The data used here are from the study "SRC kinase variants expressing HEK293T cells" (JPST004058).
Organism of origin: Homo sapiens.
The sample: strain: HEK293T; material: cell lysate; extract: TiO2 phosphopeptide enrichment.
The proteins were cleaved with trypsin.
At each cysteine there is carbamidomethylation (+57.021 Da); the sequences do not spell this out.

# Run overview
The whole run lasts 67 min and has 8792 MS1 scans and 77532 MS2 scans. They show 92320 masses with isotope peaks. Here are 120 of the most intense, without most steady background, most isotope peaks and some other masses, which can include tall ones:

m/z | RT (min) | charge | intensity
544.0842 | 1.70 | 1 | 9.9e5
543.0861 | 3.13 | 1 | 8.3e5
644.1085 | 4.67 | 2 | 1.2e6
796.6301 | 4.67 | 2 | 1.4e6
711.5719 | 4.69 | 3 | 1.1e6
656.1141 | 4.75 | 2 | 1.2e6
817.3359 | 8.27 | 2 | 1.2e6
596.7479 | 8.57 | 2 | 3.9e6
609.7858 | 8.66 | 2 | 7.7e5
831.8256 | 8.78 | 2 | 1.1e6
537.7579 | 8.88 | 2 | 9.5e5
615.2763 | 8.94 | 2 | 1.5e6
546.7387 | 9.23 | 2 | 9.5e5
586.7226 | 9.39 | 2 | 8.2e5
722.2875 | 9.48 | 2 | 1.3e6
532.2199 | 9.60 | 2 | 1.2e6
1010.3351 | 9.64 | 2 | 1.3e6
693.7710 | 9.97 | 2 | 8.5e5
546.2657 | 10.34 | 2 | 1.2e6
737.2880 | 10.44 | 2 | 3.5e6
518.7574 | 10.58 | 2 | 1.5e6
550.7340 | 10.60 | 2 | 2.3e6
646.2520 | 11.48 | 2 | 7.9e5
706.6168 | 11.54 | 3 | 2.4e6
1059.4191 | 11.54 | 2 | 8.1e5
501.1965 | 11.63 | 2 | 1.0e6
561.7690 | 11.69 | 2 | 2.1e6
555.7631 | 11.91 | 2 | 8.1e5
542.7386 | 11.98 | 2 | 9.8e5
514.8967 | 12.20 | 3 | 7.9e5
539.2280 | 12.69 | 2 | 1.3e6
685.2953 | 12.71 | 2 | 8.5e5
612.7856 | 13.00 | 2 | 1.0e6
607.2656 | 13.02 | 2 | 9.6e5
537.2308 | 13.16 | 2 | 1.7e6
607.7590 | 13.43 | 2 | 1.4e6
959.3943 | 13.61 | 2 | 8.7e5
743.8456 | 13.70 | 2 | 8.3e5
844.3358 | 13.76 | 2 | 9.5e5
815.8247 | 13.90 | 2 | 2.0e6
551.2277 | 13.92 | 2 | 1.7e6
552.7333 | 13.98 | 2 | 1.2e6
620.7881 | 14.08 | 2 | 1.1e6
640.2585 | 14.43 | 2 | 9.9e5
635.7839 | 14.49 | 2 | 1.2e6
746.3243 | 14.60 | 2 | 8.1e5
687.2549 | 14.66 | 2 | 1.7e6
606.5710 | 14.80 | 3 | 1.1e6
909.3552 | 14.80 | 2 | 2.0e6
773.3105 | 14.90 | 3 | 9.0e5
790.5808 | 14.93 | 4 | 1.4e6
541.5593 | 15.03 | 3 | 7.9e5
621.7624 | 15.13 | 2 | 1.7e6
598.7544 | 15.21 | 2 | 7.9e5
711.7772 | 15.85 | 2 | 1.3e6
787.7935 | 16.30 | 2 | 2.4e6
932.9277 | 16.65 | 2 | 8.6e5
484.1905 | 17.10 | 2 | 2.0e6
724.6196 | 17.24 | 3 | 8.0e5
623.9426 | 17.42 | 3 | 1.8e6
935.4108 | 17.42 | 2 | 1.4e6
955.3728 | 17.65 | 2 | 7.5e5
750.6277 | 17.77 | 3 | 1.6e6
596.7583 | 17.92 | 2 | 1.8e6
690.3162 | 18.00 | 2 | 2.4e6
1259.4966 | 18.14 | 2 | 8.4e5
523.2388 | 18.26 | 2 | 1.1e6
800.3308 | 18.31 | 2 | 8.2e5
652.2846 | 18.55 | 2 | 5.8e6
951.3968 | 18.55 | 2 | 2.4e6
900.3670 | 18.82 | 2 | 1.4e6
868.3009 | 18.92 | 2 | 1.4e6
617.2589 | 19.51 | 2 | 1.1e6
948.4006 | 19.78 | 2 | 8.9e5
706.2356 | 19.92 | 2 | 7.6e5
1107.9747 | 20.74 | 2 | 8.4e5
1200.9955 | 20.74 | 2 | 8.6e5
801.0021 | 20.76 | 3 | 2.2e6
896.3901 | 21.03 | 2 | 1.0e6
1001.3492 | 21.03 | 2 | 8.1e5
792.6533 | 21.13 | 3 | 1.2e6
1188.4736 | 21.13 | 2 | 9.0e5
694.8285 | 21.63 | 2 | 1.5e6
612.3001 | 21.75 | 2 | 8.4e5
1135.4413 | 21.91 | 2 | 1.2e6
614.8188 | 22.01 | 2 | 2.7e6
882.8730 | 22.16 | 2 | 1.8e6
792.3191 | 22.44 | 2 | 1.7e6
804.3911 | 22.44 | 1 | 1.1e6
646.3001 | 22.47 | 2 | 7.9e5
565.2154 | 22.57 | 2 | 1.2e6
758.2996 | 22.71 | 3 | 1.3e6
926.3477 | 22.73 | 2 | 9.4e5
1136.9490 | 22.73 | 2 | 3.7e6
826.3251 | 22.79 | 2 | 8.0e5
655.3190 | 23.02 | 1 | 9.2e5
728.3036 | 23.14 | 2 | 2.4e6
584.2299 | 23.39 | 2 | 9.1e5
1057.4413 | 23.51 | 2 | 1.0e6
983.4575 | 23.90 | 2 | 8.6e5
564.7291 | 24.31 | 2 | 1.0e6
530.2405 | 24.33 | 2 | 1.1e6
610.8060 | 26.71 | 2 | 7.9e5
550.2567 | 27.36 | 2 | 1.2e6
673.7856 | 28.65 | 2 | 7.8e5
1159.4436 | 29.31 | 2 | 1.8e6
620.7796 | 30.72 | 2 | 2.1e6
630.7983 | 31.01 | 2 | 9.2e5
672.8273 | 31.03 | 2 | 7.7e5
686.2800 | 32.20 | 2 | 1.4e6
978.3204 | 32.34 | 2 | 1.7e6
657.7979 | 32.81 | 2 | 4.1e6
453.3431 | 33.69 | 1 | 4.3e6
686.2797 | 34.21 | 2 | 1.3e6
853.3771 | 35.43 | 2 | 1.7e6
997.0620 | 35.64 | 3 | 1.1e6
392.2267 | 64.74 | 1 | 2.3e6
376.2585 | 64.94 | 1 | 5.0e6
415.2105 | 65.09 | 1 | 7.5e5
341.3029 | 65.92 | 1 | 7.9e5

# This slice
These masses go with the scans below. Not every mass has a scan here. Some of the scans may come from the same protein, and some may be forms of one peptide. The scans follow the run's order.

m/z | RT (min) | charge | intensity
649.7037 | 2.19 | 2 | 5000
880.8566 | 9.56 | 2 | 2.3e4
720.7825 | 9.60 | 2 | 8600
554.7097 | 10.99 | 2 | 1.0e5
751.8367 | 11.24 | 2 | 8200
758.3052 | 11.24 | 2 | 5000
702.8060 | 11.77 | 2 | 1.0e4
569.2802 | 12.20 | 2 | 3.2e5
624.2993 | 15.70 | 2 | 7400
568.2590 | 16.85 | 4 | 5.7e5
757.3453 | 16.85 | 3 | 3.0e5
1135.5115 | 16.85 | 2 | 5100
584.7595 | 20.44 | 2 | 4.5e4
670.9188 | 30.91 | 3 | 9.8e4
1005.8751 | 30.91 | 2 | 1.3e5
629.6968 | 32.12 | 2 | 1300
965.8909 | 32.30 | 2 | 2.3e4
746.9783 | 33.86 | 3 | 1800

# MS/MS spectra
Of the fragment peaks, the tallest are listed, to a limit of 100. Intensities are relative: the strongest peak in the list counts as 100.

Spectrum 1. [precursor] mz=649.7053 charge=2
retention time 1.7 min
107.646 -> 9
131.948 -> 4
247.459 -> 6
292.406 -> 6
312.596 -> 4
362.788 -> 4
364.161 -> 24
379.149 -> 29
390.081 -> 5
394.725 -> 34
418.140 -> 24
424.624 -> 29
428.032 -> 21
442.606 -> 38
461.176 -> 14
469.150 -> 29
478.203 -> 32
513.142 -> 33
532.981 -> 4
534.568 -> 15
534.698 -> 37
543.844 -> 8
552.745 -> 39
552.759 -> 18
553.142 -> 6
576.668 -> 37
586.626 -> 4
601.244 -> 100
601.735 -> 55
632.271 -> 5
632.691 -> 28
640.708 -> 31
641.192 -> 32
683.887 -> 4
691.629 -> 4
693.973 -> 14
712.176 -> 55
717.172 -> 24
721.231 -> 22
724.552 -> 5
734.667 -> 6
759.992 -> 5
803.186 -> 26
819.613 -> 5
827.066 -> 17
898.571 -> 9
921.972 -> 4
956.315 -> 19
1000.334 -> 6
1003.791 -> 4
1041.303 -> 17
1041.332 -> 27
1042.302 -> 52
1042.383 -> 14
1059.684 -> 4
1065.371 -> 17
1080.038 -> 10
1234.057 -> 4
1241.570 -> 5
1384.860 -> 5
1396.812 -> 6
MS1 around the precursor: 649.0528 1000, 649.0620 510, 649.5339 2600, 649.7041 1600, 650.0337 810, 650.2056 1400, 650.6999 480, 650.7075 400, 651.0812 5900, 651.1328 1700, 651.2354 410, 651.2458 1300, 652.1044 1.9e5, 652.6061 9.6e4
Possible sequences:
1) EQCCY[+79.9663]NCGK 98%
Peak assignments: y(8)-NH3(2+) 576.668, y(4) 478.203, prec-NH3(2+) 641.192, b(5)-H2O 803.186, y(3) 364.161, b(3) 418.140, y(5) 721.231, y(7) 1041.303, y(4)-NH3 461.176

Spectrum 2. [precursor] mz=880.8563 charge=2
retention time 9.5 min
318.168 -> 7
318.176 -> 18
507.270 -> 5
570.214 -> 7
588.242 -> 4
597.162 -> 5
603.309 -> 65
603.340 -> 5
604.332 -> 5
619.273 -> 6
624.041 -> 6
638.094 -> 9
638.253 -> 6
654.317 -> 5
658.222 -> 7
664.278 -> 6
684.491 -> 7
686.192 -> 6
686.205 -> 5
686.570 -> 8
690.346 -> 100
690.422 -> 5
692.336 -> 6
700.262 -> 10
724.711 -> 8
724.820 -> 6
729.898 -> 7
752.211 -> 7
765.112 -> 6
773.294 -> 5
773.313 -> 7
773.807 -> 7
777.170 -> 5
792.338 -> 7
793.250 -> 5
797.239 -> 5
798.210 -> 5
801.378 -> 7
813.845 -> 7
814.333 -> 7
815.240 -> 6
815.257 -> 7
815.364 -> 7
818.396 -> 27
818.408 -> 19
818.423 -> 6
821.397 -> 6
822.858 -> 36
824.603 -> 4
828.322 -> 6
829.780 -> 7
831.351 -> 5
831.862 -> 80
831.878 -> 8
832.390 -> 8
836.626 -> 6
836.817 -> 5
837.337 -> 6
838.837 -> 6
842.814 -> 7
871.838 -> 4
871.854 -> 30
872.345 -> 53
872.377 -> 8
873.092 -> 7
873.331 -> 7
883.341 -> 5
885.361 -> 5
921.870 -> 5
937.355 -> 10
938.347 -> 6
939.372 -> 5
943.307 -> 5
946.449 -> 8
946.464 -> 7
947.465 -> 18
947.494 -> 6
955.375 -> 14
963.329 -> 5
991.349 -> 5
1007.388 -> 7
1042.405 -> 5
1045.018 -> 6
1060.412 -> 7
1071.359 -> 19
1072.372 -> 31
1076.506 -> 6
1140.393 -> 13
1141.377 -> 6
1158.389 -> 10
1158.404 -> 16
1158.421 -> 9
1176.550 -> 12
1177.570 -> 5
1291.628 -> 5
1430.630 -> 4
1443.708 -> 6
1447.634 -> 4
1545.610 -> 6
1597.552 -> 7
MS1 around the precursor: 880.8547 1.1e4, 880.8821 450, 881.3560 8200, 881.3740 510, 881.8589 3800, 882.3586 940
Possible sequences:
1) SQSS[+79.9663]DTEQQSPTSGGGK 55%
2) SQS[+79.9663]SDTEQQSPTSGGGK 35%
3) S[+79.9663]QSSDTEQQSPTSGGGK 5%
Same sequence; the site is what is uncertain.
Peak assignments, taking the likeliest candidate: y(8) 690.346, prec-H3PO4(2+) 831.862, y(7) 603.309, prec-NH3(2+) 872.345, prec-H2O(2+) 871.854, y(9) 818.396, b(9) 1071.359, y(4) 318.176, b(10)-H2O 1140.393, y(12) 1176.550, b(10) 1158.389, y(9)-NH3 801.378, y(15)(2+) 773.313, b(10)-H3PO4 1060.412, y(10) 946.464, b(16)-NH3 1597.552, y(16)-H2O(2+) 828.322, y(16)(2+) 837.337, b(10)-NH3 1141.377, y(15) 1545.610, b(7) 815.240, b(8) 943.307, b(7)-NH3 798.210, b(6) 686.205, b(7)-H2O 797.239, y(15)-H3PO4 1447.634

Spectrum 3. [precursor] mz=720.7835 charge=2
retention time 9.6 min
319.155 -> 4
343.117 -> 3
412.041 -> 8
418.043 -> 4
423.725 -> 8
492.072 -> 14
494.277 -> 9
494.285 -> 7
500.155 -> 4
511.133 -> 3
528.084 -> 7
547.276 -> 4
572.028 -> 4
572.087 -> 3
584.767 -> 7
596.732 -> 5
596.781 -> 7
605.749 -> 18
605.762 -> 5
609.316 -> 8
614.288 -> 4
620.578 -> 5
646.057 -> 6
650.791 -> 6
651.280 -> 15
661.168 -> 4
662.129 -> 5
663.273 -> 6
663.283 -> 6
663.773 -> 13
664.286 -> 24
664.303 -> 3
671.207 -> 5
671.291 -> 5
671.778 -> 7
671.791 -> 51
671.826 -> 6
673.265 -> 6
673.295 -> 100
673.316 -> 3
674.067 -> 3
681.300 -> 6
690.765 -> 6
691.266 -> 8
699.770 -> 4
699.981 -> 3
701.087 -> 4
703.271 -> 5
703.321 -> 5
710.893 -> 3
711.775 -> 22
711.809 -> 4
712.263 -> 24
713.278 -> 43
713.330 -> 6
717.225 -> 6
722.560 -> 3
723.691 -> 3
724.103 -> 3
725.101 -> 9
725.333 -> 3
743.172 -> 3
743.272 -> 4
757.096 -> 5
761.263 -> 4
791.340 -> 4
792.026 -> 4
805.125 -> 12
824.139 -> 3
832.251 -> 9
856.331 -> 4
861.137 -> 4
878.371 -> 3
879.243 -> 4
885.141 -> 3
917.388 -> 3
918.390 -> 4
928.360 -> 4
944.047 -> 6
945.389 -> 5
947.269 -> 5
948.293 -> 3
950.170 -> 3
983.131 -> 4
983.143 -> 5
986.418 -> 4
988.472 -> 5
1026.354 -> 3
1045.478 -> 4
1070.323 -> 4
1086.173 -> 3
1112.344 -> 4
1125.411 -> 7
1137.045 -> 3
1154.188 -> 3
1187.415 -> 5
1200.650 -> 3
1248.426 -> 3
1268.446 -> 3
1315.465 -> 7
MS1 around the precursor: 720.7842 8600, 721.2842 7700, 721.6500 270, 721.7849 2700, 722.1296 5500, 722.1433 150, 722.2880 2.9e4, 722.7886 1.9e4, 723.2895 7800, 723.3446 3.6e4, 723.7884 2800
Possible sequences:
1) DDY[+79.9663]SRDDYRR 95%
Peak assignments: prec-H3PO4(2+) 671.791, prec-NH3(2+) 712.263, prec-H2O(2+) 711.775, y(8)(2+) 605.749, b(6) 832.251, y(4) 609.316, y(3) 494.285, b(5) 717.225, y(9)(2+) 663.273, b(7) 947.269, b(9)-H2O 1248.426

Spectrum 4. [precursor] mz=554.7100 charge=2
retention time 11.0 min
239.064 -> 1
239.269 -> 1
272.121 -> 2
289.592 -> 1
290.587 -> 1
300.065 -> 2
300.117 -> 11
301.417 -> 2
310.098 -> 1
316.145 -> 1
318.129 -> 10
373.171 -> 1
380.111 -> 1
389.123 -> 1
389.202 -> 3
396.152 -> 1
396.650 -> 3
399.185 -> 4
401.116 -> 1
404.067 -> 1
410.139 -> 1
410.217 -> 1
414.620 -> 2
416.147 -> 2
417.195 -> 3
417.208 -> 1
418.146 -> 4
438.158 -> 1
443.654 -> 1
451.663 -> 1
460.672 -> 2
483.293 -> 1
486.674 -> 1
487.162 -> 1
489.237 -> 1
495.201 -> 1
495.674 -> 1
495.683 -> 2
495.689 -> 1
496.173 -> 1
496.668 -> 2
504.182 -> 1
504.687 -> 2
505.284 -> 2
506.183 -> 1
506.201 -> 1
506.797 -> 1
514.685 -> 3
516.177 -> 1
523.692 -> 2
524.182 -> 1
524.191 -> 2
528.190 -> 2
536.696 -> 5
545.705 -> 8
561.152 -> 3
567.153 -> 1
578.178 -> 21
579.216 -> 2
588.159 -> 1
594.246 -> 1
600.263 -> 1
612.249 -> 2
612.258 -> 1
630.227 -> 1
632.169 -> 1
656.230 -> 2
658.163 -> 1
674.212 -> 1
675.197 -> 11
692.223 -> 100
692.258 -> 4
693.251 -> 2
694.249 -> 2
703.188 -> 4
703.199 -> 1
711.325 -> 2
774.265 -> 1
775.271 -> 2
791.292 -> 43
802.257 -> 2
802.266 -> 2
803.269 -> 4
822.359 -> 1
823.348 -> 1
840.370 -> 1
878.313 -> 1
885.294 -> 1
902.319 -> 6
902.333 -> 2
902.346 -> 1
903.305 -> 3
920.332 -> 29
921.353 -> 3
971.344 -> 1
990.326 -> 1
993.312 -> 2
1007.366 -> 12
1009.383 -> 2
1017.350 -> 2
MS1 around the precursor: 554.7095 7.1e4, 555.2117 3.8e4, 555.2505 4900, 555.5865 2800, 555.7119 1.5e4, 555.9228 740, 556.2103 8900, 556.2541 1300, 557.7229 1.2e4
Possible sequences:
1) TSEVNCY[+79.9663]R 99%
Peak assignments: y(4) 692.223, y(5) 791.292, y(6) 920.332, y(3) 578.178, y(7) 1007.366, y(4)-NH3 675.197, b(3)-H2O 300.117, b(3) 318.129, prec-H2O(2+) 545.705, y(6)-H2O 902.319, b(4)-H2O 399.185, y(2) 418.146, b(4) 417.195, a(4) 389.202, y(3)-NH3 561.152, y(6)-NH3 903.305, y(6)(2+) 460.672, internal CY[+79.9663] 404.067, y(7)-NH3 990.326, y(7)-NH3(2+)+i 496.173, y(2)-NH3 401.116, y(5)(2+) 396.152, y(6)-H2O(2+) 451.663, y(4)-H2O 674.212, y(7)-NH3(2+) 495.674, y(5)-NH3 774.265, y(7)(2+) 504.182

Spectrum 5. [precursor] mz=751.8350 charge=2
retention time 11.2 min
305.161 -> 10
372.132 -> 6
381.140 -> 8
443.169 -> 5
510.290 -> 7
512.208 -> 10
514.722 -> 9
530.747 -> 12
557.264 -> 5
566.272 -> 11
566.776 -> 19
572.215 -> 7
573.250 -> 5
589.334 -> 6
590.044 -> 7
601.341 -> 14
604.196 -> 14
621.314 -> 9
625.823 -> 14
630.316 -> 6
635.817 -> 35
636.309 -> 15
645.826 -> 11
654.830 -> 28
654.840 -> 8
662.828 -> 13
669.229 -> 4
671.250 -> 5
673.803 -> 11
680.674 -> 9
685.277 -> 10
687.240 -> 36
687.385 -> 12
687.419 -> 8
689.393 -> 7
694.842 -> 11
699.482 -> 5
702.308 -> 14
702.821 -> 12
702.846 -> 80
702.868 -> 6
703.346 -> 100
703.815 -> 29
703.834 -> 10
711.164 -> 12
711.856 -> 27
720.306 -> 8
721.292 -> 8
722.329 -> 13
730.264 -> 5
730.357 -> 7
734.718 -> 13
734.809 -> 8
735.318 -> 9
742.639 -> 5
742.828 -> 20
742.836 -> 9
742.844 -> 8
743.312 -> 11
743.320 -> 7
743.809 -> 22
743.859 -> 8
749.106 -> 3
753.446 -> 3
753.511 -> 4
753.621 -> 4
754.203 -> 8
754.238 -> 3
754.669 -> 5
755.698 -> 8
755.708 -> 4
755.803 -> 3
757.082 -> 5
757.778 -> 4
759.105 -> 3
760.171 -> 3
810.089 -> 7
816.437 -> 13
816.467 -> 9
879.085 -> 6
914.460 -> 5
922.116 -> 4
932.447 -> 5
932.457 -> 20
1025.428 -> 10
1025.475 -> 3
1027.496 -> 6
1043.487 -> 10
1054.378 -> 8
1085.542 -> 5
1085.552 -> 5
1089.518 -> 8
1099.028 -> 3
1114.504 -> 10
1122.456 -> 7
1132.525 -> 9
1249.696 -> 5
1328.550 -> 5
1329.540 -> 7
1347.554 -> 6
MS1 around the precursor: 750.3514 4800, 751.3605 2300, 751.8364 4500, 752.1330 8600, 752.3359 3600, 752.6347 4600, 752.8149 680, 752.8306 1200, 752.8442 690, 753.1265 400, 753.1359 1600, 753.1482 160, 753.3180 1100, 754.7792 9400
Possible sequences:
1) Y[+79.9663]KAEDEVQRER 99%
Peak assignments: prec-H3PO4(2+)+i 703.346, prec-H3PO4(2+) 702.846, b(5) 687.240, prec-H2O(2+) 742.828, y(6) 816.437, y(8)(2+) 530.747, y(5) 687.385, y(9)(2+) 566.272, y(8)-NH3 1043.487, y(9)-NH3 1114.504, y(10)-H2O(2+) 621.314, b(4) 572.215, prec-NH3(2+) 743.320, b(2) 372.132, y(10)(2+) 630.316, b(3) 443.169, y(9)-H2O(2+) 557.264, b(10) 1328.550, b(5)-H2O 669.229

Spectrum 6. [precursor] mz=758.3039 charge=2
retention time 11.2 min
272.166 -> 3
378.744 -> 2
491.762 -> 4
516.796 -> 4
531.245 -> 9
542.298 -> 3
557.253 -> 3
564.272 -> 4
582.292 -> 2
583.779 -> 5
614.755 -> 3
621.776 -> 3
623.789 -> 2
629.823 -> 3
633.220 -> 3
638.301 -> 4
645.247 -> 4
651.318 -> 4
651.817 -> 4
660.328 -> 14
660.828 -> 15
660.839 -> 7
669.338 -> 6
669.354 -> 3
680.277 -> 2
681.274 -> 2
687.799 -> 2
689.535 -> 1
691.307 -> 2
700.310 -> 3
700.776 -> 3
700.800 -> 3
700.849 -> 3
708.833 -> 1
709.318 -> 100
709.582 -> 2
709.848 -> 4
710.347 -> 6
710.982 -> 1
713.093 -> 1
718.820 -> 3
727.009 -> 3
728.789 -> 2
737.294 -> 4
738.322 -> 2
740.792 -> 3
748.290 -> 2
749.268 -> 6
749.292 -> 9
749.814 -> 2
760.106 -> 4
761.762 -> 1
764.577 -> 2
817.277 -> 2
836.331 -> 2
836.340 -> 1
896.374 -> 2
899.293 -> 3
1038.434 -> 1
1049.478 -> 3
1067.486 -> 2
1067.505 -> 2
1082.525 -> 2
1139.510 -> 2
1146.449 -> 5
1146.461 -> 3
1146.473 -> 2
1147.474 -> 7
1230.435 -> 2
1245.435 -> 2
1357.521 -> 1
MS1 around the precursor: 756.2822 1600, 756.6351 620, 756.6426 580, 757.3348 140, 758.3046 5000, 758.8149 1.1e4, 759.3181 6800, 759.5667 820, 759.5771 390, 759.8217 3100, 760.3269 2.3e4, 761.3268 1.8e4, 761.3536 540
Possible sequences:
1) ASES[+79.9663]PARGPSGS[+79.9663]PR 75%
2) ASES[+79.9663]PARGPS[+79.9663]GSPR 10%
Same sequence; the site is what is uncertain.
Peak assignments, taking the likeliest candidate: prec-H3PO4(2+) 709.318, prec-H2O(2+) 749.292, y(10)(2+) 531.245, y(7) 737.294, b(12)-H3PO4 1146.461, y(11)(2+) 614.755, y(6)-H3PO4 582.292, y(6) 680.277, b(8) 836.331, y(12) 1357.521

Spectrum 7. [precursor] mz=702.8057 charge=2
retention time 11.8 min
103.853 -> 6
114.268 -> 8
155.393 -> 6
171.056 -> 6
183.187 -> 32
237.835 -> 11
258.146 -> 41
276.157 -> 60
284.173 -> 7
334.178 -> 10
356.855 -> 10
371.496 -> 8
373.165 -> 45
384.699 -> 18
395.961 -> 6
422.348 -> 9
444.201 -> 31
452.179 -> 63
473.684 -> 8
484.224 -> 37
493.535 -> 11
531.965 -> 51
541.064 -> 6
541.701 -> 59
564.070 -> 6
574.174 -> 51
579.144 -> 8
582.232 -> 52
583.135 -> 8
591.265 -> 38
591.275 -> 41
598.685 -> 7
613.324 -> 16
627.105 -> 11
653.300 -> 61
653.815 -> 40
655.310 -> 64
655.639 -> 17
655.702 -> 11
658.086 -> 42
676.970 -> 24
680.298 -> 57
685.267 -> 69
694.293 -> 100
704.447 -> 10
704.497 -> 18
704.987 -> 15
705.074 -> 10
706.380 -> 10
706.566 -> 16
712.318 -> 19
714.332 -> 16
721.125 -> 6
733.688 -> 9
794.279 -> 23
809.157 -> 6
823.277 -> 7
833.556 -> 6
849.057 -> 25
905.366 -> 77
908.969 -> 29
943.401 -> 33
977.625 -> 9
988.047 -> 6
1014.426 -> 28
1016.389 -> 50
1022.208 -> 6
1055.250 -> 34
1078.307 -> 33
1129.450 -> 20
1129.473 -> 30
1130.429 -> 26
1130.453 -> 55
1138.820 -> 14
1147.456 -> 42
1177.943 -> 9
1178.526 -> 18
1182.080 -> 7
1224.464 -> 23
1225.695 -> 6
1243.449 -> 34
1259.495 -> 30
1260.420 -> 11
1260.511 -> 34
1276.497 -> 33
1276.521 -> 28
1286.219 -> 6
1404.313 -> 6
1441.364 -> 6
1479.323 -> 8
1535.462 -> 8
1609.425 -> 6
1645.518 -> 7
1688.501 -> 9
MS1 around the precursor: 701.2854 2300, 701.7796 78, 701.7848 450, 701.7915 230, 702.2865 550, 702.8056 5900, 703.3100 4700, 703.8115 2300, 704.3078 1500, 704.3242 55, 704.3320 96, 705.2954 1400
Possible sequences:
1) KENQIY[+79.9663]SADEK 99%
Peak assignments: prec-NH3(2+) 694.293, y(7) 905.366, y(2) 276.157, y(8)-NH3 1016.389, y(3)-H2O 373.165, y(9) 1147.456, b(2) 258.146, prec-H3PO4(2+) 653.815, b(7) 943.401, y(4)-H2O 444.201, y(10)-NH3 1259.495, b(8) 1014.426, y(10) 1276.521, y(9)-NH3 1130.429, b(9) 1129.450, b(5) 613.324

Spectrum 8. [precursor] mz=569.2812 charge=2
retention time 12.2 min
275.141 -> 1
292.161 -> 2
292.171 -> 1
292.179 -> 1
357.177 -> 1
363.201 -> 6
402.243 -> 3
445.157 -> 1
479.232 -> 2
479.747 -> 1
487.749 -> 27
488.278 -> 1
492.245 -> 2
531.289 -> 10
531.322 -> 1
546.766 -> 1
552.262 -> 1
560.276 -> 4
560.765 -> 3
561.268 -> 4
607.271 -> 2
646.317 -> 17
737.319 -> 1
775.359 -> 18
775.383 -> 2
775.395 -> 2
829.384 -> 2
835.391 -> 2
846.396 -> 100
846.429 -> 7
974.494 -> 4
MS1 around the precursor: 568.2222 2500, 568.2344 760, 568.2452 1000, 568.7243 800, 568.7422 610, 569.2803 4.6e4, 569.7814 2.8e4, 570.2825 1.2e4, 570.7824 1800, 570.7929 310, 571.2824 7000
Possible sequences:
1) YKAEDEVQR 99%
Peak assignments: y(7) 846.396, y(8)(2+) 487.749, y(6) 775.359, y(5) 646.317, y(4) 531.289, b(3) 363.201, prec-NH3(2+)+i 561.268, y(8) 974.494, prec-H2O(2+) 560.276, prec-NH3(2+) 560.765, y(3) 402.243, b(4) 492.245, b(2) 292.161, y(8)-NH3(2+) 479.232, b(5) 607.271, b(7) 835.391, internal EVQ 357.177, internal AEDE 445.157, b(2)-NH3 275.141

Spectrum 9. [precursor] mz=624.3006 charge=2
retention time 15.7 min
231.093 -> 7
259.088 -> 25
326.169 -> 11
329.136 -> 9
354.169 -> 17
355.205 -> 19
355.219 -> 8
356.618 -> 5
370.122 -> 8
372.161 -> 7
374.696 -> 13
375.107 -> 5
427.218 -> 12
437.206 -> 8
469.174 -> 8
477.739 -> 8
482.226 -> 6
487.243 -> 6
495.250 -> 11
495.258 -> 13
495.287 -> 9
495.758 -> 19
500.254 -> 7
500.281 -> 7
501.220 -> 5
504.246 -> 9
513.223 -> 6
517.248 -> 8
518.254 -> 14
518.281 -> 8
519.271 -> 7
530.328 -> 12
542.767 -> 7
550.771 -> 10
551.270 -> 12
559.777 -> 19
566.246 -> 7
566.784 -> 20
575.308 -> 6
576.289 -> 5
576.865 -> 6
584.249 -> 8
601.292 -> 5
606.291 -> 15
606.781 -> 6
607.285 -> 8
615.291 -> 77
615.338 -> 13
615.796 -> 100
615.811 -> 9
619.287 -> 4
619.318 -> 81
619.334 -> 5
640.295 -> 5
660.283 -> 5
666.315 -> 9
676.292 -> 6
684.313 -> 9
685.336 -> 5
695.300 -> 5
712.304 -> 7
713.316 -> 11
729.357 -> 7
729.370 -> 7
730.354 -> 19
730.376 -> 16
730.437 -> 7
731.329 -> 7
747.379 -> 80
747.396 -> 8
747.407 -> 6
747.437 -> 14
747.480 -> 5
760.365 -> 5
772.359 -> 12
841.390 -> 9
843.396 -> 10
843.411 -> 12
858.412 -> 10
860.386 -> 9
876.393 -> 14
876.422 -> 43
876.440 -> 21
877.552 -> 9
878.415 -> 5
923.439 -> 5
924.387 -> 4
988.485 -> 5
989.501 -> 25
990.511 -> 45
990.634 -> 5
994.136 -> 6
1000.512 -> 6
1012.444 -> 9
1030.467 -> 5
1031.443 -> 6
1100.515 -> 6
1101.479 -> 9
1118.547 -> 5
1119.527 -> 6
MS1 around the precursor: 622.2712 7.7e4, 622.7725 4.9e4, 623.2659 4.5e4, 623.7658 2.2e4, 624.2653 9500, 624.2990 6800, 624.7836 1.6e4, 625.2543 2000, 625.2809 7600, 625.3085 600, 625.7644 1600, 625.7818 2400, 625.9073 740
Possible sequences:
1) EELEQTYHAK 99%
Peak assignments: prec-NH3(2+) 615.796, y(5) 619.318, y(6) 747.379, prec-H2O(2+) 615.291, y(7) 876.422, b(2) 259.088, y(8) 989.501, y(6)-NH3 730.354, y(3) 355.205, y(9)(2+) 559.777, b(3)-H2O 354.169, y(8)(2+) 495.258, y(9)-NH3(2+) 551.270, y(9)-H2O(2+) 550.771, y(7)-H2O 858.412, b(9) 1101.479, b(8)-H2O 1012.444, y(4) 518.281, b(6)-H2O 712.304, y(6)-H2O 729.370, b(4) 501.220, y(9) 1118.547

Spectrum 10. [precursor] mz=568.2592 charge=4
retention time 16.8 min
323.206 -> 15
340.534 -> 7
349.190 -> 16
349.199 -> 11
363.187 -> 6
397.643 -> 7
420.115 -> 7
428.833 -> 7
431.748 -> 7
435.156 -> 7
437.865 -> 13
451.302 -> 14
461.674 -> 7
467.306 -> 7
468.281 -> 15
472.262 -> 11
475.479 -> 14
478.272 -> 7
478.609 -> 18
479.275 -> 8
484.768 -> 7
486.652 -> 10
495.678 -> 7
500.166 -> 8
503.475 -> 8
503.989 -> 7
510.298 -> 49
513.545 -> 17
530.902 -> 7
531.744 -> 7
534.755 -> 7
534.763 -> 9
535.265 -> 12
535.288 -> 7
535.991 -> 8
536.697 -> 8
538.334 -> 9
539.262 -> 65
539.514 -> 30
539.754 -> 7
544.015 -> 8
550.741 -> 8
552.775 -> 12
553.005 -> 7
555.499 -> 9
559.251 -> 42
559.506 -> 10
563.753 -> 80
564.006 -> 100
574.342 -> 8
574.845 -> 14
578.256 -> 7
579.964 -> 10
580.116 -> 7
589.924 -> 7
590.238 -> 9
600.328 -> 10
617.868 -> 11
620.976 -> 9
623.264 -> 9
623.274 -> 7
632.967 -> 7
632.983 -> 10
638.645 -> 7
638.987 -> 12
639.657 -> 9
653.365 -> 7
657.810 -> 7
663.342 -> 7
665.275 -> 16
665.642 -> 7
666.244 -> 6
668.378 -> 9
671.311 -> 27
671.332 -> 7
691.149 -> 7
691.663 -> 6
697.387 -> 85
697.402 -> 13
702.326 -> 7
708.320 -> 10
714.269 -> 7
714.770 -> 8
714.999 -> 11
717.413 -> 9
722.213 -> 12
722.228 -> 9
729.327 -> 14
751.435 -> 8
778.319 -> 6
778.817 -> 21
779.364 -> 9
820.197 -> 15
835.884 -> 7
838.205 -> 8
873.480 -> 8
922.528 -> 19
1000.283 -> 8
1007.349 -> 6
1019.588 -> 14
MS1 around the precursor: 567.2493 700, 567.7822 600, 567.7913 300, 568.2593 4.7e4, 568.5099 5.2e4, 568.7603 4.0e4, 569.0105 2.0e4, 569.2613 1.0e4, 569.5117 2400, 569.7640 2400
Possible sequences:
1) EEDCHS[+79.9663]PTSKPPKPDQPLK 98%
Peak assignments: prec-NH3(4+) 564.006, y(6) 697.387, prec-H2O(4+) 563.753, y(9)(2+) 510.298, y(17)(3+) 671.311, b(13)-NH3(2+) 778.817, y(8) 922.528, y(4)-NH3 468.281, b(6)-H2O 820.197, internal KPP 323.206, internal KPPK 451.302, y(9) 1019.588, y(6)(2+) 349.199, y(11)(2+) 617.868, y(5) 600.328, y(12)(2+) 668.378, b(12)-NH3(2+) 714.770, b(6) 838.205, y(14)-H3PO4(2+) 751.435, y(10)(2+) 574.342, y(9)(3+) 340.534, y(16)(3+) 632.967, internal PPKPDQ 663.342, b(12)-H2O(2+) 714.269, y(13)(3+) 478.272, internal PPKPD 535.288, internal DCHS[+79.9663] 580.116, b(13)-H2O(2+) 778.319, b(11)-NH3(2+) 666.244

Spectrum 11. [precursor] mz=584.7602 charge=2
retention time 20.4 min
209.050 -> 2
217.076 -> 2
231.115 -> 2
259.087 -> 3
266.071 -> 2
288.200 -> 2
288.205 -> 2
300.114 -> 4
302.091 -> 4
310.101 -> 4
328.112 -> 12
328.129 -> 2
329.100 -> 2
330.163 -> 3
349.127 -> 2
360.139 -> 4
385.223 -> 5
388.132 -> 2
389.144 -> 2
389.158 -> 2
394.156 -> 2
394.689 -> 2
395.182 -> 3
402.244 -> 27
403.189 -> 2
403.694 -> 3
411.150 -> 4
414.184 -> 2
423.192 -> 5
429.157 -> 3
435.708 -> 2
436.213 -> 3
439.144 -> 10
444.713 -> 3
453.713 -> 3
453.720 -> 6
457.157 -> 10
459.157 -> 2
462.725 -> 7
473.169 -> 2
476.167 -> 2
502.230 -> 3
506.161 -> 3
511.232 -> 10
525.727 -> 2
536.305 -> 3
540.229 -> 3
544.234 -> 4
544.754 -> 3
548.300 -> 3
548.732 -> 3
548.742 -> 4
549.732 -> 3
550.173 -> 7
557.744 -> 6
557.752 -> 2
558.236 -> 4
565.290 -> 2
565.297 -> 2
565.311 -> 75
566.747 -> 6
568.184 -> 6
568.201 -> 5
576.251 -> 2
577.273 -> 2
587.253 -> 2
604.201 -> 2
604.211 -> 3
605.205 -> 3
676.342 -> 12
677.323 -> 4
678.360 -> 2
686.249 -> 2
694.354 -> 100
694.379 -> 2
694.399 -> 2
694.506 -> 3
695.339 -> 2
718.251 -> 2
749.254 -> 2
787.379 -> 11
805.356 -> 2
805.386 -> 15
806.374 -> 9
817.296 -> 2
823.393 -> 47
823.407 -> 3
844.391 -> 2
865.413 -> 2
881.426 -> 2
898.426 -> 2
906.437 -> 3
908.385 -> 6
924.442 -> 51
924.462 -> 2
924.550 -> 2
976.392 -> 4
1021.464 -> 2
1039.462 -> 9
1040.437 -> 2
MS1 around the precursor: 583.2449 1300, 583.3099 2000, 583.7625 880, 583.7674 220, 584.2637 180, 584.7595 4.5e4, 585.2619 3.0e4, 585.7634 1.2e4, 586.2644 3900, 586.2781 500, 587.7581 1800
Possible sequences:
1) EDTEEYNLR 99%
Peak assignments: y(5) 694.354, y(4) 565.311, y(7) 924.442, y(6) 823.393, y(3) 402.244, y(6)-H2O 805.386, b(3)-H2O 328.112, y(5)-H2O 676.342, y(8)-H2O(2+) 511.232, b(4)-H2O 457.157, y(8) 1039.462, y(6)-NH3 806.374, y(7)(2+) 462.725, y(7)-H2O(2+) 453.720, y(3)-NH3 385.223, internal TEE 360.139, b(8)-H2O 976.392, y(5)-NH3 677.323, b(5) 604.211, y(6)-NH3(2+) 403.694, y(7)-H2O 906.437, y(8)-H2O 1021.464, y(2) 288.205, prec-NH3(2+) 576.251, b(6)-H2O 749.254

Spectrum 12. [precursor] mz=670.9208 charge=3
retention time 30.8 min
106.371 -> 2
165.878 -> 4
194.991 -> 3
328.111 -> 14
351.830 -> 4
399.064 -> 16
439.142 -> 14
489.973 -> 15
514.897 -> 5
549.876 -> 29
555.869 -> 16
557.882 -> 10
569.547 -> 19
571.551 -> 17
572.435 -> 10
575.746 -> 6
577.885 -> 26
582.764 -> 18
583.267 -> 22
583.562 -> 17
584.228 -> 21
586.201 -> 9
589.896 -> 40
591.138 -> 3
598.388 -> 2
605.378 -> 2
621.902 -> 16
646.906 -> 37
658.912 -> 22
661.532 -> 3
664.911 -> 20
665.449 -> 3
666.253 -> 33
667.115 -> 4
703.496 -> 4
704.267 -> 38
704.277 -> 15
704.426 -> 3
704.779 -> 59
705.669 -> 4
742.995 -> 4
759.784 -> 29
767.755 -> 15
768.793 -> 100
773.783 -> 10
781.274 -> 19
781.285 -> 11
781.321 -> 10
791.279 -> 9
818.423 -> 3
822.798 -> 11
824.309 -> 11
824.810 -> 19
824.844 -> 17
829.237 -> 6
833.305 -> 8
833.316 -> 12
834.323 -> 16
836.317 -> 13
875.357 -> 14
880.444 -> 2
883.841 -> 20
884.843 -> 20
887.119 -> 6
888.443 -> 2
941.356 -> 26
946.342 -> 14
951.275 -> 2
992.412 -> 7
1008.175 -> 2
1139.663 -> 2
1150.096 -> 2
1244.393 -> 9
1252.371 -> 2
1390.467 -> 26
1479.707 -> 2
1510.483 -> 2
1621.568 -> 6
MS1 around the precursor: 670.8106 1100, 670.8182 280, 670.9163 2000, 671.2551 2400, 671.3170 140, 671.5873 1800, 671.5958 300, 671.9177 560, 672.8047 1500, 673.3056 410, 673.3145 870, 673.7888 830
Possible sequences:
1) EDTEEY[+79.9663]NLRDY[+79.9663]FEK 99%
Peak assignments: y(10)(2+) 768.793, y(4) 666.253, y(10)-H2O(2+) 759.784, y(13)(2+) 941.356, y(8)(2+)+i 583.267, prec-H2O(3+) 664.911, y(12)(2+) 883.841, y(11)-NH3(2+) 824.810, y(8)(2+) 582.764, y(9)(2+) 704.277, b(3)-H2O 328.111, y(11)(2+) 833.316, y(5) 781.285, y(11)-H2O(2+) 824.309, b(5)-H2O 586.201, b(6)-H2O 829.237

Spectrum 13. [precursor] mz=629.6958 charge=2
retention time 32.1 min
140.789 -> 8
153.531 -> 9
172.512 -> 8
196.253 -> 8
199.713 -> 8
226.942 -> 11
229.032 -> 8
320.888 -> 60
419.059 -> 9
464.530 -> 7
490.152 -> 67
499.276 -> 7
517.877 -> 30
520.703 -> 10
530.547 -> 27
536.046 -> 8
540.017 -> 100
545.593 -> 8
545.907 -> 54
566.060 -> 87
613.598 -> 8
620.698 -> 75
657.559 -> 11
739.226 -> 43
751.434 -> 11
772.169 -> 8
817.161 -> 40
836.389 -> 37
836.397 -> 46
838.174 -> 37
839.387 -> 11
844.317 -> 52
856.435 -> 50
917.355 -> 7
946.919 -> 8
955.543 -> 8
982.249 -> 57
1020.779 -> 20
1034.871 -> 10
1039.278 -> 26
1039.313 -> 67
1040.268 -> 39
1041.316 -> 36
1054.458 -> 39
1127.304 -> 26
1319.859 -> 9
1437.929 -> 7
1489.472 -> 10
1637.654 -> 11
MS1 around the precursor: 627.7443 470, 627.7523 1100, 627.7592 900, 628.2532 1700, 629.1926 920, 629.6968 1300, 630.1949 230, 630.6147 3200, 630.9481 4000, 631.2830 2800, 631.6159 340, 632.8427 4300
Possible sequences:
1) CTFSS[+79.9663]PAQNS[+79.9663] 35%
2) CTFS[+79.9663]SPAQNS[+79.9663] 10%
3) CTFS[+79.9663]S[+79.9663]PAQNS 5%
4) CT[+79.9663]FSSPAQNS[+79.9663] 5%
Same sequence; the site is what is uncertain.
Peak assignments, taking the likeliest candidate: prec-H2O(2+) 620.698

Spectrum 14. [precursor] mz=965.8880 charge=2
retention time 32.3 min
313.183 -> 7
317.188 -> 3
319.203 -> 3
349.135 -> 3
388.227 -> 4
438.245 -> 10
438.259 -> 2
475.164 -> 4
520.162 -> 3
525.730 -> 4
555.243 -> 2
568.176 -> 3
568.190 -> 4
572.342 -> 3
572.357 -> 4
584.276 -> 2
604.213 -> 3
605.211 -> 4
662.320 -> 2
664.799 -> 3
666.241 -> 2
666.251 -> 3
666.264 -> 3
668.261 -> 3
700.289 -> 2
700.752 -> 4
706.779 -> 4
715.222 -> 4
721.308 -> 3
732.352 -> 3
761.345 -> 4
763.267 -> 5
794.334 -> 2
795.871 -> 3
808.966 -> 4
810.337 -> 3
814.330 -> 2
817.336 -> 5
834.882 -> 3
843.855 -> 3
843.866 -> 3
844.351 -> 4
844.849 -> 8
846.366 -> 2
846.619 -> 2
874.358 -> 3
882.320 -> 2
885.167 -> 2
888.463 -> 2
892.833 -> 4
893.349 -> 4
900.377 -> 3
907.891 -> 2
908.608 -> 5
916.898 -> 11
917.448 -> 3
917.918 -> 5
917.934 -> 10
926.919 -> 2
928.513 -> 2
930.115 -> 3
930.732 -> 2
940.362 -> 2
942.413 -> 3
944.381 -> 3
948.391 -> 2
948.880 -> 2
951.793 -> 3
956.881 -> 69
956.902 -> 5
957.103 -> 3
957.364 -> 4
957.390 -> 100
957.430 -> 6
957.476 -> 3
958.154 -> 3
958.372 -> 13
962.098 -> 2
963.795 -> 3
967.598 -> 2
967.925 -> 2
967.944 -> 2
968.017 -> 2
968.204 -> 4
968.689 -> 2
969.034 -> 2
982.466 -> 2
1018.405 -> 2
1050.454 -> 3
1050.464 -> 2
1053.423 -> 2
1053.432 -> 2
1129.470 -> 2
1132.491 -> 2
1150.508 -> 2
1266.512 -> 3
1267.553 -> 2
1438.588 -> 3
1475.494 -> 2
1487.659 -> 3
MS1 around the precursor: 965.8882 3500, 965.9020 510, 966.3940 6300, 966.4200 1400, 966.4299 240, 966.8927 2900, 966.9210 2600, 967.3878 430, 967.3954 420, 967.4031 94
Relative to scan 11, the neutral mass is about 762.26 Da heavier. The peaks in common include scan 11's b(5). Moved by the same mass, divided by the ion's charge: scan 11's y(2) to 1050.464 (y(7) here), y(7)(2+) to 843.855 (y(12)(2+) here).
Possible sequences:
1) EDTEEYNLRDY[+79.9663]FEK 99%
Peak assignments: prec-NH3(2+) 957.390, prec-H2O(2+) 956.881, prec-H3PO4(2+) 916.898, y(12)(2+)+2i 844.849, y(5)-H2O 763.267, y(12)(2+)+i 844.351, b(13)(2+) 892.833, b(4) 475.164, y(7)(2+) 525.730, y(4) 666.251, y(12)(2+) 843.855, b(5) 604.213, y(10)-H2O 1438.588, b(9) 1150.508, y(7) 1050.464, b(9)-H2O 1132.491

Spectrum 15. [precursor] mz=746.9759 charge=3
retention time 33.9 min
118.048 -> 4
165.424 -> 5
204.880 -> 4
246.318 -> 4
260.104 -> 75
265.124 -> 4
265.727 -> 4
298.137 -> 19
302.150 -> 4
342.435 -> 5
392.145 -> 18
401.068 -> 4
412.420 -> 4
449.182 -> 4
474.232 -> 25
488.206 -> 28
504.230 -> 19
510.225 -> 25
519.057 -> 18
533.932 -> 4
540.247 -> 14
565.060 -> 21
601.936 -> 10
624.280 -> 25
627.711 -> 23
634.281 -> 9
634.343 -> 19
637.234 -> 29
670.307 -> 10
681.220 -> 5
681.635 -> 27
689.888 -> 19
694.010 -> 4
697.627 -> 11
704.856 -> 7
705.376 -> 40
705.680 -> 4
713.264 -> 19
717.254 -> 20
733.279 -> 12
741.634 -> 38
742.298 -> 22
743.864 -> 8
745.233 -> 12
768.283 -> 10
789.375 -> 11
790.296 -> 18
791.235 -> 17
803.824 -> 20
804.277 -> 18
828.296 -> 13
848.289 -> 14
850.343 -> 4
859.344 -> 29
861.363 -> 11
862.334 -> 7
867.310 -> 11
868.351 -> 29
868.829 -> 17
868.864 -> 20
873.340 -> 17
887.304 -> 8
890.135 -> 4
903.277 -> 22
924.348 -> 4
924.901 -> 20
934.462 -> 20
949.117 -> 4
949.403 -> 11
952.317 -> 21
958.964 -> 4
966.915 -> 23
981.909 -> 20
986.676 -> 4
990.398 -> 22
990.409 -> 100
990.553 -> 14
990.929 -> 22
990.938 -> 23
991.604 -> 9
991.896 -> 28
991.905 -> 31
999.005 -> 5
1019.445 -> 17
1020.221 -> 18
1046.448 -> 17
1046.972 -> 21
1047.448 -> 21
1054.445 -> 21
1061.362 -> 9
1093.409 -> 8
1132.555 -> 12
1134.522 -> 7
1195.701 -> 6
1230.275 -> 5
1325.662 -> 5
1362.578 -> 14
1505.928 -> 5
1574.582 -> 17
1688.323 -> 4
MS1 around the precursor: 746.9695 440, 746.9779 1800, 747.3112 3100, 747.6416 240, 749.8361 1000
Possible sequences:
1) MQMLEDEDDLAY[+79.9663]AETEKK 99%
Peak assignments: y(16)(2+) 990.409, b(2) 260.104, y(6) 705.376, y(14)(2+) 868.351, y(10)(2+) 624.280, y(8)(2+) 510.225, y(17)(2+) 1054.445, y(15)(2+) 924.901, y(16)-NH3(2+) 981.909, y(13)(2+) 803.824, y(5) 634.343, b(4) 504.230, y(8) 1019.445, y(11) 1362.578

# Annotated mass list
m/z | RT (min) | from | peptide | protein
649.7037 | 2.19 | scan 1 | EQCCY[+79.9663]NCGK | CNBP
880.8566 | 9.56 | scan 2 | SQSS[+79.9663]DTEQQSPTSGGGK (site uncertain) | EIF4B
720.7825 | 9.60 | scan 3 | DDY[+79.9663]SRDDYRR | EIF4B
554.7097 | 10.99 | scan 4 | TSEVNCY[+79.9663]R | CNBP
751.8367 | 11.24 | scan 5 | Y[+79.9663]KAEDEVQRER | HSPA1A
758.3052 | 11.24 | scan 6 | ASES[+79.9663]PARGPSGS[+79.9663]PR (site uncertain) | DYNC1LI2
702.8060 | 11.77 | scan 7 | KENQIY[+79.9663]SADEK | NKAP (or a close relative)
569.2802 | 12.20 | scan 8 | YKAEDEVQR | HSPA1A (or a close relative)
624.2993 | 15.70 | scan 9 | EELEQTYHAK | LMNB1
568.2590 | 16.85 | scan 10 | EEDCHS[+79.9663]PTSKPPKPDQPLK | EIF4B
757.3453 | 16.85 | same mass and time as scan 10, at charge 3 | EEDCHS[+79.9663]PTSKPPKPDQPLK | EIF4B
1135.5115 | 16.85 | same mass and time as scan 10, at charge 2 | EEDCHS[+79.9663]PTSKPPKPDQPLK | EIF4B
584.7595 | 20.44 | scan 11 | EDTEEYNLR | HNRNPA3
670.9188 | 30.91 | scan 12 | EDTEEY[+79.9663]NLRDY[+79.9663]FEK | HNRNPA3
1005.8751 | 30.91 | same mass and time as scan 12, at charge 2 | EDTEEY[+79.9663]NLRDY[+79.9663]FEK | HNRNPA3
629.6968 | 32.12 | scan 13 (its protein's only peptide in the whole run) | CTFSS[+79.9663]PAQNS[+79.9663] (only a guess) | Isoform 2 of Uncharacterized protein LINC03042 (Q6ZUL3-2), if the peptide is right (rests on one peptide)
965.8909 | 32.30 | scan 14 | EDTEEYNLRDY[+79.9663]FEK | HNRNPA3
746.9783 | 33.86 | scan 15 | MQMLEDEDDLAY[+79.9663]AETEKK | DYNC1H1

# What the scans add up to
- Scans 1 and 4: 2 peptides of CCHC-type zinc finger nucleic acid binding protein (CNBP, P62633). These scans cover residues 95-103 and 153-160 of its 177 residues.
- Scans 2, 3 and 10: 3 peptides of Eukaryotic translation initiation factor 4B (EIF4B, P23588). These scans cover residues 314-323, 454-472 and 495-511 of its 611 residues.
- Scans 5 and 8: 2 peptides of Heat shock 70 kDa protein 1A (HSPA1A, P0DMV8). These scans cover residues 525-535 of its 641 residues. 1 of the peptides could also come from a close relative.
- Scans 11, 12 and 14: 2 peptides of Heterogeneous nuclear ribonucleoprotein A3 (HNRNPA3, P51991). These scans cover residues 135-148 of its 378 residues.